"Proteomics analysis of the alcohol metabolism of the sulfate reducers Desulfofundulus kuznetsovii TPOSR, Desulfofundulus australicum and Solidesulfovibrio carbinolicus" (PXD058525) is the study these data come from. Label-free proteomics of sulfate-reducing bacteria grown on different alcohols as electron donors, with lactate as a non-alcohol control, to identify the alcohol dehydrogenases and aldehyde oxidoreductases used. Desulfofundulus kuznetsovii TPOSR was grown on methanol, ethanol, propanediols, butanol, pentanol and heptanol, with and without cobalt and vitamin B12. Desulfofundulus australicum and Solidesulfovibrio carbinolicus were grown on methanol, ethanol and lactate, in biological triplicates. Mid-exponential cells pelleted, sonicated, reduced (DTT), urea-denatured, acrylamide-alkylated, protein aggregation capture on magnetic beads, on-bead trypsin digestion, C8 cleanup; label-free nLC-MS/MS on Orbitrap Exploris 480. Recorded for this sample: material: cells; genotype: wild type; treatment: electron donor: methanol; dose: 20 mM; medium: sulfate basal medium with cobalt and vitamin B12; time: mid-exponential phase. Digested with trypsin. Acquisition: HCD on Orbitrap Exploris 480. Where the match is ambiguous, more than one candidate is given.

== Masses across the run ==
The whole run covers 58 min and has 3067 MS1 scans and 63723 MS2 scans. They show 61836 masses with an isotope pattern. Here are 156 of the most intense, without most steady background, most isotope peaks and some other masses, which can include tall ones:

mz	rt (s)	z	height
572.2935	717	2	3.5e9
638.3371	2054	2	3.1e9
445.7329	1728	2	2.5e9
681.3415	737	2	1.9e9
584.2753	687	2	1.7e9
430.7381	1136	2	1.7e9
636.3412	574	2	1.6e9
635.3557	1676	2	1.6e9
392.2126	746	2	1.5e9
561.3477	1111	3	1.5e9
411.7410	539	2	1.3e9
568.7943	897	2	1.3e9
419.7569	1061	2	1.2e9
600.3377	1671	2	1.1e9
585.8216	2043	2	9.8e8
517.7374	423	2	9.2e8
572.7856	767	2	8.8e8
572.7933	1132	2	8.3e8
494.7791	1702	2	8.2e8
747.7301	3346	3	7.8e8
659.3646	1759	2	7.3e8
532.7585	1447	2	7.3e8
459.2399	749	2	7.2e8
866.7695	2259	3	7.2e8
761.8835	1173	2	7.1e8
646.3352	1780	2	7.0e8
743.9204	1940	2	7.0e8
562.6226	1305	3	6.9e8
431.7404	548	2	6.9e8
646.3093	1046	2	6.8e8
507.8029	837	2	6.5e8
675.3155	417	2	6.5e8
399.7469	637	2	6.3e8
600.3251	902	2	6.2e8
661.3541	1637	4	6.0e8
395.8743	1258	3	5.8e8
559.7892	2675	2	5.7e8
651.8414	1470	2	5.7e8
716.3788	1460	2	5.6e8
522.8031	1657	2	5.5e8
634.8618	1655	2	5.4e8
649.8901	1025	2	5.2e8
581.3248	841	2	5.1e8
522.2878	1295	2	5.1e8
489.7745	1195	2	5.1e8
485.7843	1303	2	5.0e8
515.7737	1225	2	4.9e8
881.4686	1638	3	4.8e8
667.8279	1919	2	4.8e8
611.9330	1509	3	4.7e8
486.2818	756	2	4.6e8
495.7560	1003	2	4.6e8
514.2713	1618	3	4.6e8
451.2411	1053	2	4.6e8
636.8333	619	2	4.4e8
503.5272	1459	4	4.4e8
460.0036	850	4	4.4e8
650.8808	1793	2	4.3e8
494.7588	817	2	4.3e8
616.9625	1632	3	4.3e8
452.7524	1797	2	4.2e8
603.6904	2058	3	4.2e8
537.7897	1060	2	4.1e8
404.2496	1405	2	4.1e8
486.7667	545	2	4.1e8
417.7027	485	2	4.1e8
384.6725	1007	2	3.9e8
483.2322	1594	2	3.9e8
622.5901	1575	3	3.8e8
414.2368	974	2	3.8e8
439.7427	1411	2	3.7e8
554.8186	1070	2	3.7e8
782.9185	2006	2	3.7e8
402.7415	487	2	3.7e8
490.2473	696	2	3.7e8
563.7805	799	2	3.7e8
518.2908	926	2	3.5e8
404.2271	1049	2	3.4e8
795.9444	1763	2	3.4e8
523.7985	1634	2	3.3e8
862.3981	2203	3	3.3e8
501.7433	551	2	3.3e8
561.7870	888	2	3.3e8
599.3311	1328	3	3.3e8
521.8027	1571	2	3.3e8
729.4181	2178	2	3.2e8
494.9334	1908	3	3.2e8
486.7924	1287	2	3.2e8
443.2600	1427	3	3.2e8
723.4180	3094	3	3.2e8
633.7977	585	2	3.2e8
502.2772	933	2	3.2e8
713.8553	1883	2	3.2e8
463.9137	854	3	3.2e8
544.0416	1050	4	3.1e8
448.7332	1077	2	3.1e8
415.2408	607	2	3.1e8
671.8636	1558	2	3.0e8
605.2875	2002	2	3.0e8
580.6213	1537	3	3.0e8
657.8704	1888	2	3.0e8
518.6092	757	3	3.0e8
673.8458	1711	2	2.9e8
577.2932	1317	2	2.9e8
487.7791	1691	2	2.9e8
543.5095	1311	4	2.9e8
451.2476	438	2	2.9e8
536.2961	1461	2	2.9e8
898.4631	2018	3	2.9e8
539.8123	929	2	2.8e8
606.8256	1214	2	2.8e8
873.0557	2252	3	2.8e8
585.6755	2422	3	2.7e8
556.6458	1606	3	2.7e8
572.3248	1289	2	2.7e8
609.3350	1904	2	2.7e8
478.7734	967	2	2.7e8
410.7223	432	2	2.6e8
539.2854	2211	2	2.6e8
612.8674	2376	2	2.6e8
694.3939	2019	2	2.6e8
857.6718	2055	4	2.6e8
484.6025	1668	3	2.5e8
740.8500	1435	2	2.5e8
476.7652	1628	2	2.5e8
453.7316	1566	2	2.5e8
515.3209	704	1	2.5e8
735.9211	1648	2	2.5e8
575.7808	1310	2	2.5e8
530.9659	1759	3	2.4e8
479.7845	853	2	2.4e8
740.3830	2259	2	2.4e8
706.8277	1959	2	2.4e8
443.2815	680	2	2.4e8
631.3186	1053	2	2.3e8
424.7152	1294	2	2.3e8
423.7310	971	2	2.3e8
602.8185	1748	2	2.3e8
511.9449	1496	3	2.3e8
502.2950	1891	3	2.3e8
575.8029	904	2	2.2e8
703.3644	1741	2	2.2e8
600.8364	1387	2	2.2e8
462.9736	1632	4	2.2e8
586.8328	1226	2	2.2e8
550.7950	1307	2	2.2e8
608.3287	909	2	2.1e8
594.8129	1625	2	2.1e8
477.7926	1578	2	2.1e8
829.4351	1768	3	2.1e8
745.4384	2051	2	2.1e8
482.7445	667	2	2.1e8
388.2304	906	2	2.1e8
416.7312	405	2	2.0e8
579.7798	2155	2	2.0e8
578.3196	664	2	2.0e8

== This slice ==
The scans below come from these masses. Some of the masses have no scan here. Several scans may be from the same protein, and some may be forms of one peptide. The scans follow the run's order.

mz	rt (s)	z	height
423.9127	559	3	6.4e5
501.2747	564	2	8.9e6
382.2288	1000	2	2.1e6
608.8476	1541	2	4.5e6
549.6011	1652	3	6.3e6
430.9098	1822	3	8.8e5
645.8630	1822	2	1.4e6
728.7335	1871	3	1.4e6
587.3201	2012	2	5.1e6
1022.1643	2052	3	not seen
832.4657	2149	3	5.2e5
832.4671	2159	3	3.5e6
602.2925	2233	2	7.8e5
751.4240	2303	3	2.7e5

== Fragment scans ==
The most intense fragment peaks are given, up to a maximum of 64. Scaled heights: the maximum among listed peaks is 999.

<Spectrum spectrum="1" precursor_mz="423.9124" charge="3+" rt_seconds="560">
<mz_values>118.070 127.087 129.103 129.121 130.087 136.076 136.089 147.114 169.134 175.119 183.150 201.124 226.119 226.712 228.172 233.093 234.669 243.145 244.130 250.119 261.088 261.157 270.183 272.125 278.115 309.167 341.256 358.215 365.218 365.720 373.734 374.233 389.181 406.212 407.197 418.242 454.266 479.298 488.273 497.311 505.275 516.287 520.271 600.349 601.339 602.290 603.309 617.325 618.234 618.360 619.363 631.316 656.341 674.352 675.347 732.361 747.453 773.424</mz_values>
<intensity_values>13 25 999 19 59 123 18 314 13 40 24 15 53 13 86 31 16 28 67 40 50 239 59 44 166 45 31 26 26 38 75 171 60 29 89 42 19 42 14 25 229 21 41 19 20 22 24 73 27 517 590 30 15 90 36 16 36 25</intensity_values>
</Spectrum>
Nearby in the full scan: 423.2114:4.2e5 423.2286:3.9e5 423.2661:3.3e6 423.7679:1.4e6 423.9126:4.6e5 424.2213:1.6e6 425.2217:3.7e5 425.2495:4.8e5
Labelled peaks: 129.103 [y1-18], 147.114 [y1], 674.352 [y7], 617.325 [y6], 130.087 [y1-17], 309.167 [y6^2+], 479.298 [b5-18], 418.242 [p-17^3+], 520.271 [y5], 773.424 [y8], 497.311 [b5], 201.124 [y2-17], 656.341 [y7-18]
Candidate: AKTPVVGPSNTAK [90%]
Source protein: Branched-chain amino acid ABC transporter substrate-binding protein (C3Y92_17535, A0A4P6HNW2, Solidesulfovibrio carbinolicus)

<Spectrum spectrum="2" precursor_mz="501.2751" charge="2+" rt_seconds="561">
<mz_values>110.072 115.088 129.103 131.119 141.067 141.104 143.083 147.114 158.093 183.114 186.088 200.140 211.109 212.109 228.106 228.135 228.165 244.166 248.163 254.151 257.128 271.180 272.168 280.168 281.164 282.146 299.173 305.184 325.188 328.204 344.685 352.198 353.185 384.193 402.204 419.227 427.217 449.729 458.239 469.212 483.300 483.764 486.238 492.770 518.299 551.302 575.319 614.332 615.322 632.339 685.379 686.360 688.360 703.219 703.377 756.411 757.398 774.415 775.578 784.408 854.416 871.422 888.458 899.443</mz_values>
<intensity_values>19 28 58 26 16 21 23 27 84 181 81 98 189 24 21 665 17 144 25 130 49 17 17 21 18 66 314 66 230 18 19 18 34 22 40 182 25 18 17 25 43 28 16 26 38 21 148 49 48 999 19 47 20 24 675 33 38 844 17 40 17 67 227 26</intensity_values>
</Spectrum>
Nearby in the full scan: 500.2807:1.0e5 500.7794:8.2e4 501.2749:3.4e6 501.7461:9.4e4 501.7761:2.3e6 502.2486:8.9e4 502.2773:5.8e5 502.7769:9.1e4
Labelled peaks: 632.339 [y7], 774.415 [y9], 703.377 [y8], 228.135 [b2], 299.173 [b3], 888.458 [y10], 211.109 [b2-17], 419.227 [y4], 575.319 [y6], 200.140 [a2], 158.093 [internal NA-28], 186.088 [internal NA], 282.146 [b3-17], 305.184 [y3], 129.103 [y1-18], 614.332 [y7-18], 257.128 [internal NAA], 402.204 [y4-17], 518.299 [y5], 353.185 [b4-17], 756.411 [y9-18], 115.088 [internal AA-28], 147.114 [y1], 248.163 [y2], 143.083 [internal AA], 281.164 [b3-18], 352.198 [b4-18], 271.180 [a3]
Candidate: LNAAGGVNGTK [99%]
Source protein: Branched-chain amino acid ABC transporter substrate-binding protein (C3Y92_17535, A0A4P6HNW2, Solidesulfovibrio carbinolicus)

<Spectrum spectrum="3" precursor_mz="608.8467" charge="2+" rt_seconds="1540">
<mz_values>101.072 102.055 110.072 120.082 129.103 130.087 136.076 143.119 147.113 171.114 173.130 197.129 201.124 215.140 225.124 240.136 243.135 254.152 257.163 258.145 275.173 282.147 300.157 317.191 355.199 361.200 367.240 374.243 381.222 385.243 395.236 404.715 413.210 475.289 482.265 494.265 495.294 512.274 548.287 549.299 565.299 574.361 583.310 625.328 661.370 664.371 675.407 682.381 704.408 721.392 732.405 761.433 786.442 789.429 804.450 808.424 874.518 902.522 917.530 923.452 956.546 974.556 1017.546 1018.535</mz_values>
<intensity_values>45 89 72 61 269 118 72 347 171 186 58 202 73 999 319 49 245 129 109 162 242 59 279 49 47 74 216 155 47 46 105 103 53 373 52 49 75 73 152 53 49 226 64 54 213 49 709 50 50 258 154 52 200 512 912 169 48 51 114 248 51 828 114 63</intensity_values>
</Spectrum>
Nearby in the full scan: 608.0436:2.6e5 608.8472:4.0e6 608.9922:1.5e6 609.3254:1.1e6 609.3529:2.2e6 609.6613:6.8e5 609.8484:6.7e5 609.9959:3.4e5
Labelled peaks: 215.140 [a2], 804.450 [y7], 974.556 [y9], 675.407 [y6], 475.289 [y4], 143.119 [internal LG-28], 225.124 [b2-18], 300.157 [b3], 129.103 [y1-18], 243.135 [b2], 275.173 [y2], 574.361 [y5], 786.442 [y7-18], 171.114 [internal LG], 147.113 [y1], 258.145 [y2-17], 374.243 [y3], 130.087 [y1-17], 917.530 [y8], 257.163 [y2-18], 102.055 [a1], 201.124 [internal TV], 282.147 [b3-18], 173.130 [internal TV-28], 625.328 [b6-18], 956.546 [y9-18], 101.072 [Q immonium]
Candidate: ELGLETVTVQK [99%]
Source protein: Branched-chain amino acid ABC transporter substrate-binding protein (C3Y92_17535, A0A4P6HNW2, Solidesulfovibrio carbinolicus)
Probable co-eluting peptide: IRDYLAGLDSPEKGYK [z=3] - 495.294 [y4], 548.287 [b4], 661.370 [b5], 721.392 [y6], 732.405 [b6], 789.429 [b7], 808.424 [y7], 923.452 [y8], 1017.546 [b9]

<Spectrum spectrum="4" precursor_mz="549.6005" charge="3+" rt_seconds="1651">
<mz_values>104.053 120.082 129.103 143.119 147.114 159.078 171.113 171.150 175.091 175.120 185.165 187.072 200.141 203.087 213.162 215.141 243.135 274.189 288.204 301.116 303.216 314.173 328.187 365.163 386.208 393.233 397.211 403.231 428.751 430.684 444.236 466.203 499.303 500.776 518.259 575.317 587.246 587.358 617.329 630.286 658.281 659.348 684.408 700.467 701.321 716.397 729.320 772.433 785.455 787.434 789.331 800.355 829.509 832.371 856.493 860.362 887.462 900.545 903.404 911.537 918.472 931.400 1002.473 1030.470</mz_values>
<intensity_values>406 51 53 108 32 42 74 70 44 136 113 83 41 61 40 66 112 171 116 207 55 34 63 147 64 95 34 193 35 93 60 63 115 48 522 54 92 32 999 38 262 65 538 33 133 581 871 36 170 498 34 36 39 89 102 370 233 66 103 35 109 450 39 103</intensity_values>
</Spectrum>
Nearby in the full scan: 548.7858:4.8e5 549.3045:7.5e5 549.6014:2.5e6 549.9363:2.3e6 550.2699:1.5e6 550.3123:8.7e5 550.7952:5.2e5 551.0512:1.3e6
Labelled peaks: 617.329 [y5], 729.320 [b7], 716.397 [y6], 518.259 [y4], 787.434 [y7], 931.400 [b9], 104.053 [M immonium], 860.362 [b8], 658.281 [b6], 403.231 [y3], 274.189 [y2], 365.163 [b7^2+], 175.120 [y1], 701.321 [a7], 918.472 [y8], 143.119 [internal AV-28], 903.404 [a9], 1030.470 [b10], 430.684 [b8^2+], 587.246 [b5], 832.371 [a8], 171.113 [internal AV], 386.208 [y3-17], 466.203 [b9^2+], 203.087 [internal AM], 175.091 [internal AM-28], 1002.473 [a10], 630.286 [a6], 314.173 [internal VVD]
Candidate: GRDEEAAMAVVDEVR [99%]
Source protein: Phage shock protein B (C3Y92_03500, A0A4P6HIJ5, Solidesulfovibrio carbinolicus)
Probable co-eluting peptide: GENLPLADIR [z=2] - 187.072 [b2], 288.204 [y2], 301.116 [b3], 587.358 [y5], 684.408 [y6], 911.537 [y8]

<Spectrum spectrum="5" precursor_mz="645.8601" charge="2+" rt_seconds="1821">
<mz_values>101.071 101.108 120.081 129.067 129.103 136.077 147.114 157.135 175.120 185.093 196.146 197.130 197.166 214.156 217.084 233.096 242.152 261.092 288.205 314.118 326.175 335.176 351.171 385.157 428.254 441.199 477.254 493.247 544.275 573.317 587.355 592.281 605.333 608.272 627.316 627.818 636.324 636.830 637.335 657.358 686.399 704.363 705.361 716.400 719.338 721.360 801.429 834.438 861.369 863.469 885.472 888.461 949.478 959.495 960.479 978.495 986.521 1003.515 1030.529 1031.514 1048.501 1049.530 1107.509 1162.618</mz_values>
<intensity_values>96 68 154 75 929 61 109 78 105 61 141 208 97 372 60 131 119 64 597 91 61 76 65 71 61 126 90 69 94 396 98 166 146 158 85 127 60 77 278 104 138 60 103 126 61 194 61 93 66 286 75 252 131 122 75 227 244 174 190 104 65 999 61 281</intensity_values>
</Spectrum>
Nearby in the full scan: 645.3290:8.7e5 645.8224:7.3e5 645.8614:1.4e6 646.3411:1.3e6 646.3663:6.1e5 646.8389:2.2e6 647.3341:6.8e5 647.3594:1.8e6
Labelled peaks: 1049.530 [y9], 288.205 [y2], 863.469 [y7], 1162.618 [y10], 978.495 [y8], 1003.515 [b9], 120.081 [F immonium], 716.400 [y6], 175.120 [y1], 1031.514 [y9-18], 587.355 [y5], 960.479 [y8-18], 101.108 [a1], 428.254 [b4], 704.363 [b6]
Candidate: KIADFELADLR [99%]
Source protein: Branched-chain amino acid ABC transporter substrate-binding protein (C3Y92_17535, A0A4P6HNW2, Solidesulfovibrio carbinolicus)
Probable co-eluting peptide: QITDLLDAAGM(ox)K [z=2] - 147.114 [y1], 242.152 [b2], 351.171 [y3], 493.247 [y5], 608.272 [y6], 721.360 [y7], 949.478 [y9]

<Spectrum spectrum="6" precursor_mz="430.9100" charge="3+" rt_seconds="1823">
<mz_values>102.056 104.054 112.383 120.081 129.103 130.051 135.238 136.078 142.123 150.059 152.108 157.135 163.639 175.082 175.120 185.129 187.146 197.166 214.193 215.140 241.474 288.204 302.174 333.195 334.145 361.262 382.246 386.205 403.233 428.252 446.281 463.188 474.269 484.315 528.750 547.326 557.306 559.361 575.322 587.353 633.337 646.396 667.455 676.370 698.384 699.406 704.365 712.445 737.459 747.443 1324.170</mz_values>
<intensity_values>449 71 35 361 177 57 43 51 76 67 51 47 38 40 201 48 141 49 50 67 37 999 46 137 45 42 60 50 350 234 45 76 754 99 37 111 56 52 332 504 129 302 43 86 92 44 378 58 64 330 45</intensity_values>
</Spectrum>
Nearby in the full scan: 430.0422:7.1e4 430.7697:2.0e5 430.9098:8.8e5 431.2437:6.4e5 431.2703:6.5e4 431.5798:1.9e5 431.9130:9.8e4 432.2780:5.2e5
Same neutral mass as scan 5, at another charge and at about the same time. Shared peaks include scan 5's b4, b6, y1, y2 and y5.
Labelled peaks: 288.204 [y2], 474.269 [y4], 587.353 [y5], 102.056 [E immonium], 704.365 [b6], 120.081 [F immonium], 403.233 [y3], 575.322 [b5], 428.252 [b4], 175.120 [y1], 547.326 [a5], 698.384 [y6-18], 676.370 [a6], 463.188 [internal ADFE], 557.306 [b5-18], 386.205 [y3-17], 214.193 [a2], 185.129 [internal IA], 157.135 [internal IA-28]
Candidate: KIADFELADLR [99%]
Source protein: Branched-chain amino acid ABC transporter substrate-binding protein (C3Y92_17535, A0A4P6HNW2, Solidesulfovibrio carbinolicus)

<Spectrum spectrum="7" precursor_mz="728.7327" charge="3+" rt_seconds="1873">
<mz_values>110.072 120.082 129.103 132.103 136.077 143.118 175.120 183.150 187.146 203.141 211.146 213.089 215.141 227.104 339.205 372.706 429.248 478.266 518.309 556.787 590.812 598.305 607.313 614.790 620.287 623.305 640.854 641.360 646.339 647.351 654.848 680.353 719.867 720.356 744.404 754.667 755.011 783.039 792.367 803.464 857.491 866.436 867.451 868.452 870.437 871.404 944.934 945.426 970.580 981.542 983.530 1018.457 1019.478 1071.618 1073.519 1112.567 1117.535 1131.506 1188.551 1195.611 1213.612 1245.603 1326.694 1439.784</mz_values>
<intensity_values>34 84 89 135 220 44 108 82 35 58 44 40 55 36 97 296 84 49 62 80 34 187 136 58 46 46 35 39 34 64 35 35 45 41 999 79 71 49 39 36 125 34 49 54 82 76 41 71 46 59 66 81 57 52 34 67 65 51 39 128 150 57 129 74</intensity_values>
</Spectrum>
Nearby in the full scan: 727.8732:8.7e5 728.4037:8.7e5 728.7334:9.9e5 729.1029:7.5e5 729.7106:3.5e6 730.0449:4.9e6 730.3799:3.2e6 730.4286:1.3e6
Labelled peaks: 744.404 [y7], 372.706 [y7^2+], 598.305 [b10-18^2+], 1213.612 [b10], 607.313 [b10^2+], 1326.694 [b11], 1195.611 [b10-18], 857.491 [y8], 175.120 [y1], 429.248 [y8^2+], 870.437 [b7], 183.150 [internal LP-28], 556.787 [b9^2+], 1439.784 [b12], 1112.567 [b9], 983.530 [b8], 647.351 [y6], 518.309 [y5], 215.141 [a2], 1071.618 [y10], 970.580 [y9], 211.146 [internal LP], 641.360 [b5], 227.104 [internal PE], 654.848 [b11-18^2+]
Candidate: LEERLDNLETLLPEASGKR as its M+1 isotope [99%]
Source protein: Phage shock protein B (C3Y92_03500, A0A4P6HIJ5, Solidesulfovibrio carbinolicus)

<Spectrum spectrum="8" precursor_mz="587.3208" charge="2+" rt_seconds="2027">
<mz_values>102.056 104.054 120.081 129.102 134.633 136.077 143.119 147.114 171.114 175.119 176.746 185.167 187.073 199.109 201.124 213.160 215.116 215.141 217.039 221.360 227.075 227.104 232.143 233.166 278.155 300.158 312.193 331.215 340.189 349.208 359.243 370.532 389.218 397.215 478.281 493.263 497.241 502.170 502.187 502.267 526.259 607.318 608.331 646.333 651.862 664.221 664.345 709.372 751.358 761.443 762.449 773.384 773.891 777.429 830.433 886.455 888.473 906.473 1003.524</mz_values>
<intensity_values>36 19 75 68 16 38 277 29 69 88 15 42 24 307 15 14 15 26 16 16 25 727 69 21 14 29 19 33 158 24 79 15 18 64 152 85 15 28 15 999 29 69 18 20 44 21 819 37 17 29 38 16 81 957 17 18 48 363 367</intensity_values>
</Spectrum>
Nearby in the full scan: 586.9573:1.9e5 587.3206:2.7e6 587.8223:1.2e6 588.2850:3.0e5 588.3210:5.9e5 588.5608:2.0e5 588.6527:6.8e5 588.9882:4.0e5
Labelled peaks: 502.267 [y9^2+], 777.429 [y7], 664.345 [y6], 227.104 [internal PE], 1003.524 [y9], 906.473 [y8], 199.109 [internal PE-28], 143.119 [a2], 340.189 [internal IPE], 478.281 [y4], 175.119 [y1], 493.263 [y9-18^2+], 120.081 [F immonium], 232.143 [y2], 607.318 [y5], 171.114 [b2], 397.215 [b4], 888.473 [y8-18], 102.056 [E immonium], 331.215 [y3], 300.158 [internal EIG], 187.073 [internal GE], 646.333 [y6-18], 389.218 [y7^2+], 215.116 [y2-17]
Candidate: GIPEIGEFVGR [99%]
Source protein: Branched-chain amino acid ABC transporter substrate-binding protein (C3Y92_17535, A0A4P6HNW2, Solidesulfovibrio carbinolicus)

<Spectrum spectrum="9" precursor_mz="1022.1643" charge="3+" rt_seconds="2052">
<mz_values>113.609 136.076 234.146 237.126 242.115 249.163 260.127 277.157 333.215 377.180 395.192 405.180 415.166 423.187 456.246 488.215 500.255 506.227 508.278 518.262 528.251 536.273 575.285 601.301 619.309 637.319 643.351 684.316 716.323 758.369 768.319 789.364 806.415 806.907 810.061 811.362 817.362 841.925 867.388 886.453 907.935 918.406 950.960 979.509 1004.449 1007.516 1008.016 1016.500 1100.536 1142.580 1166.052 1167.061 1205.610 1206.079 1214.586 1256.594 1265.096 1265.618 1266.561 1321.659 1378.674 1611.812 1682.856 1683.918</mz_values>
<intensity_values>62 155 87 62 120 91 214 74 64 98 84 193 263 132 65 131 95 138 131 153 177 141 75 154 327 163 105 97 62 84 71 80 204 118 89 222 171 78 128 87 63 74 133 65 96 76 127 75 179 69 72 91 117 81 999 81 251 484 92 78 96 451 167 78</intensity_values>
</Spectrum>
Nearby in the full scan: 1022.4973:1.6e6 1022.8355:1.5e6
Labelled peaks: 1214.586 [y22^2+], 1611.812 [y14], 619.309 [b6-18], 415.166 [internal PMGE], 1265.096 [y23^2+], 260.127 [b3], 806.415 [y14^2+], 405.180 [b4-18], 1100.536 [y20^2+], 528.251 [internal PMGEI], 1682.856 [y15], 637.319 [b6], 136.076 [Y immonium], 518.262 [b5-18], 536.273 [b5], 950.960 [y17^2+], 423.187 [b4], 508.278 [a5], 1008.016 [y18^2+ 13C], 242.115 [b3-18], 643.351 [y5], 249.163 [internal YL-28], 886.453 [y7], 234.146 [y2], 758.369 [y6], 395.192 [a4], 1256.594 [y23-17^2+], 1206.079 [y22-17^2+], 1321.659 [y24^2+], 841.925 [y15^2+], 1007.516 [y18^2+], 1016.500 [p-17^3+], 277.157 [internal YL], 1166.052 [y21^2+], 1142.580 [y9], 333.215 [y3]
Candidate: TGTYLTPMGEISMAPSGEVQQKDFYVSK [99%]
Source protein: Branched-chain amino acid ABC transporter substrate-binding protein (C3Y92_17535, A0A4P6HNW2, Solidesulfovibrio carbinolicus)

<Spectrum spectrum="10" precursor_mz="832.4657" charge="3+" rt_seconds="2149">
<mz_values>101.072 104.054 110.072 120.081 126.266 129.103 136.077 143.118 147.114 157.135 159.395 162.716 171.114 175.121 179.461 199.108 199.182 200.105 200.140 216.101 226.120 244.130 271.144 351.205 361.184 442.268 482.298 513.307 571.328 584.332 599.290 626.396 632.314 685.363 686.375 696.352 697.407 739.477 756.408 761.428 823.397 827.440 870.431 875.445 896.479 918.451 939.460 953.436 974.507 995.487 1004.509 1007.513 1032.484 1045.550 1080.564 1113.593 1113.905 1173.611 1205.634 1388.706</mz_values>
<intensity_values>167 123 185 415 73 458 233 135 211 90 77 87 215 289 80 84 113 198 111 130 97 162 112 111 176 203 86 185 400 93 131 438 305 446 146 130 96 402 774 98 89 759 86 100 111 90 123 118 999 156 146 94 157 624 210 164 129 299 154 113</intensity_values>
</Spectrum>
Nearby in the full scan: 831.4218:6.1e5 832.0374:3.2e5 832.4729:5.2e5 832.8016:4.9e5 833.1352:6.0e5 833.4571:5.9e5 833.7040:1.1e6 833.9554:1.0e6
Labelled peaks: 974.507 [y9], 756.408 [y7], 827.440 [y8], 1045.550 [y10], 685.363 [y6], 626.396 [b6], 120.081 [F immonium], 739.477 [b7], 571.328 [y5], 1173.611 [y11], 175.121 [y1], 171.114 [internal VA], 442.268 [b4], 200.105 [internal QA], 513.307 [b5], 361.184 [y3], 101.072 [Q immonium], 244.130 [b2], 143.118 [internal VA-28], 216.101 [internal SQ], 1388.706 [y13], 761.428 [b15^2+], 226.120 [b2-18], 870.431 [y17-17^2+], 199.108 [internal PT]
Candidate: DKVVAIIGPTLSQQAFAANPIADR [99%]
Source protein: Branched-chain amino acid ABC transporter substrate-binding protein (C3Y92_17535, A0A4P6HNW2, Solidesulfovibrio carbinolicus)

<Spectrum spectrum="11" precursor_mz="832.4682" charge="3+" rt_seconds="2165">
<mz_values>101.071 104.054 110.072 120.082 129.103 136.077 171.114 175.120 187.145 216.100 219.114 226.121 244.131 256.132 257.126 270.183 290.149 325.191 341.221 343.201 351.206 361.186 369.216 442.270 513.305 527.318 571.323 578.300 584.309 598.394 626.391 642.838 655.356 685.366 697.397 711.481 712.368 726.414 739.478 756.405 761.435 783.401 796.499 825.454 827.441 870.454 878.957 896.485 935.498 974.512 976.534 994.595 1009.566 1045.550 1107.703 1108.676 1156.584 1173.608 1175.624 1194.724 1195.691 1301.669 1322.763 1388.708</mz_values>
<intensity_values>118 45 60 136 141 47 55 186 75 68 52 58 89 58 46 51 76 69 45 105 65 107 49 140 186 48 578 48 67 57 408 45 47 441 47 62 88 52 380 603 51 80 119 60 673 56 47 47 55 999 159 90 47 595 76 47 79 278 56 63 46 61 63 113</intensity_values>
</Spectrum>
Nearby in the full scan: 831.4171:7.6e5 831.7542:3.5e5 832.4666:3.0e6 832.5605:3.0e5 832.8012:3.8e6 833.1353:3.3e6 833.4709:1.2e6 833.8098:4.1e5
Same precursor as scan 10 and at about the same time. The peaks in common include scan 10's y5, y6, y7, y8, y9, y10, y11 and y13.
Labelled peaks: 974.512 [y9], 827.441 [y8], 756.405 [y7], 1045.550 [y10], 571.323 [y5], 685.366 [y6], 626.391 [b6], 739.478 [b7], 1173.608 [y11], 175.120 [y1], 513.305 [b5], 442.270 [b4], 120.082 [F immonium], 796.499 [b8], 101.071 [Q immonium], 1388.708 [y13], 361.186 [y3], 343.201 [b3], 994.595 [b10], 244.131 [b2], 1156.584 [y11-17], 290.149 [y2], 325.191 [b3-18], 216.100 [internal SQ], 1322.763 [b13], 1194.724 [b12], 711.481 [a7], 1301.669 [y12], 226.121 [b2-18], 256.132 [internal GPT], 598.394 [a6], 870.454 [y17-17^2+], 171.114 [internal VA], 935.498 [y18^2+], 219.114 [internal AF], 270.183 [internal VVA], 761.435 [b15^2+], 369.216 [internal IGPT], 578.300 [y11-18^2+], 878.957 [y17^2+], 257.126 [internal QQ]
Candidate: DKVVAIIGPTLSQQAFAANPIADR [99%]
Source protein: Branched-chain amino acid ABC transporter substrate-binding protein (C3Y92_17535, A0A4P6HNW2, Solidesulfovibrio carbinolicus)

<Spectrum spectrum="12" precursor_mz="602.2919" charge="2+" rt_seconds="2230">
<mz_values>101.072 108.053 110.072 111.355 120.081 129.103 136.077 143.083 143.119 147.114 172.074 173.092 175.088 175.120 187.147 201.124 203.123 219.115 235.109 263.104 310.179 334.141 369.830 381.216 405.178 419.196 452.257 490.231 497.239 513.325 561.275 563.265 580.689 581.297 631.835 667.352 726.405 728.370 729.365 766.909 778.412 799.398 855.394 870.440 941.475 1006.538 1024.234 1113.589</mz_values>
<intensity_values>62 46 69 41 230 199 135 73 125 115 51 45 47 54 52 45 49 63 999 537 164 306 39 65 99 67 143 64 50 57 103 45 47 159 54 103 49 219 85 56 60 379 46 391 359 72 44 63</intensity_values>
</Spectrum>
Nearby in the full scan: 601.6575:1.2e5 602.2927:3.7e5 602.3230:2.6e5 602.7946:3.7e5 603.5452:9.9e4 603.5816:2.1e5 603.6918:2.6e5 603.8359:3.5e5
Labelled peaks: 235.109 [a2], 263.104 [b2], 870.440 [y8], 799.398 [y7], 941.475 [y9], 334.141 [b3], 120.081 [F immonium], 728.370 [y6], 129.103 [y1-18], 310.179 [y2], 581.297 [y5], 452.257 [y4], 136.077 [Y immonium], 147.114 [y1], 405.178 [b4], 143.083 [internal AA], 419.196 [internal AAFE], 381.216 [y3], 219.115 [internal FA]
Candidate: DFAAAFEAAYK [99%]
Source protein: Branched-chain amino acid ABC transporter substrate-binding protein (C3Y92_17535, A0A4P6HNW2, Solidesulfovibrio carbinolicus)

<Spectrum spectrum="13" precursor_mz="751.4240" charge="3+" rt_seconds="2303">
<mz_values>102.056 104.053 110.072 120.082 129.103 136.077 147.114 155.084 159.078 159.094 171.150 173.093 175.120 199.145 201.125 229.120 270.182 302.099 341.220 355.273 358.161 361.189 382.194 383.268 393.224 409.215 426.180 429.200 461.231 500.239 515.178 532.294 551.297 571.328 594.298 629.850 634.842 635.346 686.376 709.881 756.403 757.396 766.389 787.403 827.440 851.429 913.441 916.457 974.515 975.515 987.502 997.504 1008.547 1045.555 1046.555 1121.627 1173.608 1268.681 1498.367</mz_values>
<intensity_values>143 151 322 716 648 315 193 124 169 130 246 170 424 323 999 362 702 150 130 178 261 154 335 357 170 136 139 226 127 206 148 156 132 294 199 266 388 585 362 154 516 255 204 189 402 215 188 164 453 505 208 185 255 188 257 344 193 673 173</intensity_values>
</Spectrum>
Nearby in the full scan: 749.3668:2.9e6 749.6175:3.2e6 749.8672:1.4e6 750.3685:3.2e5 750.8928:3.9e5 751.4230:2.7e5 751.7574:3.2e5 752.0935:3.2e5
Relative to scan 10, this peptide measures about 243.13 Da lighter. Recurring here: that scan's y1, y3, y5, y7, y8, y9, y10 and y11. Shifted by that mass: that scan's b4 to 199.145 (b2 here), b5 to 270.182 (b3 here), b6 to 383.268 (b4 here).
Labelled peaks: 120.082 [F immonium], 270.182 [b3], 756.403 [y7], 975.515 [y9 13C], 974.515 [y9], 175.120 [y1], 827.440 [y8], 383.268 [b4], 199.145 [b2], 571.328 [y5], 171.150 [a2], 1173.608 [y11], 1045.555 [y10], 355.273 [a4], 361.189 [y3]
Candidate: VVAIIGPTLSQQAFAANPIADR [99%]
Source protein: Branched-chain amino acid ABC transporter substrate-binding protein (C3Y92_17535, A0A4P6HNW2, Solidesulfovibrio carbinolicus)
Probable co-eluting peptide: DIEAAADADLPALAEGTHVFAR [z=3] - 229.120 [b2], 358.161 [b3], 393.224 [y3], 429.200 [b4], 500.239 [b5], 987.502 [y9], 1268.681 [y12]

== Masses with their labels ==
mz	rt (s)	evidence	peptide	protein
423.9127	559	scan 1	AKTPVVGPSNTAK	Branched-chain amino acid ABC transporter substrate-binding protein (A0A4P6HNW2)
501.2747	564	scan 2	LNAAGGVNGTK	Branched-chain amino acid ABC transporter substrate-binding protein (A0A4P6HNW2)
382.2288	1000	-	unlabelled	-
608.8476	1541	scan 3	ELGLETVTVQK	Branched-chain amino acid ABC transporter substrate-binding protein (A0A4P6HNW2)
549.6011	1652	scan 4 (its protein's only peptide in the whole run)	GRDEEAAMAVVDEVR	Phage shock protein B (A0A4P6HIJ5) (rests on one peptide)
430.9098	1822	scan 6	KIADFELADLR	Branched-chain amino acid ABC transporter substrate-binding protein (A0A4P6HNW2)
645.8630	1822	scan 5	KIADFELADLR	Branched-chain amino acid ABC transporter substrate-binding protein (A0A4P6HNW2)
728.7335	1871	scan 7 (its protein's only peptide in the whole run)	LEERLDNLETLLPEASGKR as its M+1 isotope	Phage shock protein B (A0A4P6HIJ5) (rests on one peptide)
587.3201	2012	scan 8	GIPEIGEFVGR	Branched-chain amino acid ABC transporter substrate-binding protein (A0A4P6HNW2)
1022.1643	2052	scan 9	TGTYLTPMGEISMAPSGEVQQKDFYVSK	Branched-chain amino acid ABC transporter substrate-binding protein (A0A4P6HNW2)
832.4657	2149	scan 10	DKVVAIIGPTLSQQAFAANPIADR	Branched-chain amino acid ABC transporter substrate-binding protein (A0A4P6HNW2)
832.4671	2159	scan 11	DKVVAIIGPTLSQQAFAANPIADR	Branched-chain amino acid ABC transporter substrate-binding protein (A0A4P6HNW2)
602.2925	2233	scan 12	DFAAAFEAAYK	Branched-chain amino acid ABC transporter substrate-binding protein (A0A4P6HNW2)
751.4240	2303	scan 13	VVAIIGPTLSQQAFAANPIADR	Branched-chain amino acid ABC transporter substrate-binding protein (A0A4P6HNW2)

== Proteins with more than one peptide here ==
- Scans 1, 2, 3, 5, 6, 8, 9, 10, 11, 12 and 13: 9 peptides of Branched-chain amino acid ABC transporter substrate-binding protein (C3Y92_17535, A0A4P6HNW2, Solidesulfovibrio carbinolicus). These scans cover residues 57-67, 93-140, 190-200, 289-299, 330-340 and 349-376 of its 393 residues.
- Scans 4 and 7: 2 peptides of Phage shock protein B (C3Y92_03500, A0A4P6HIJ5, Solidesulfovibrio carbinolicus). These scans cover residues 39-53 and 59-77 of its 83 residues.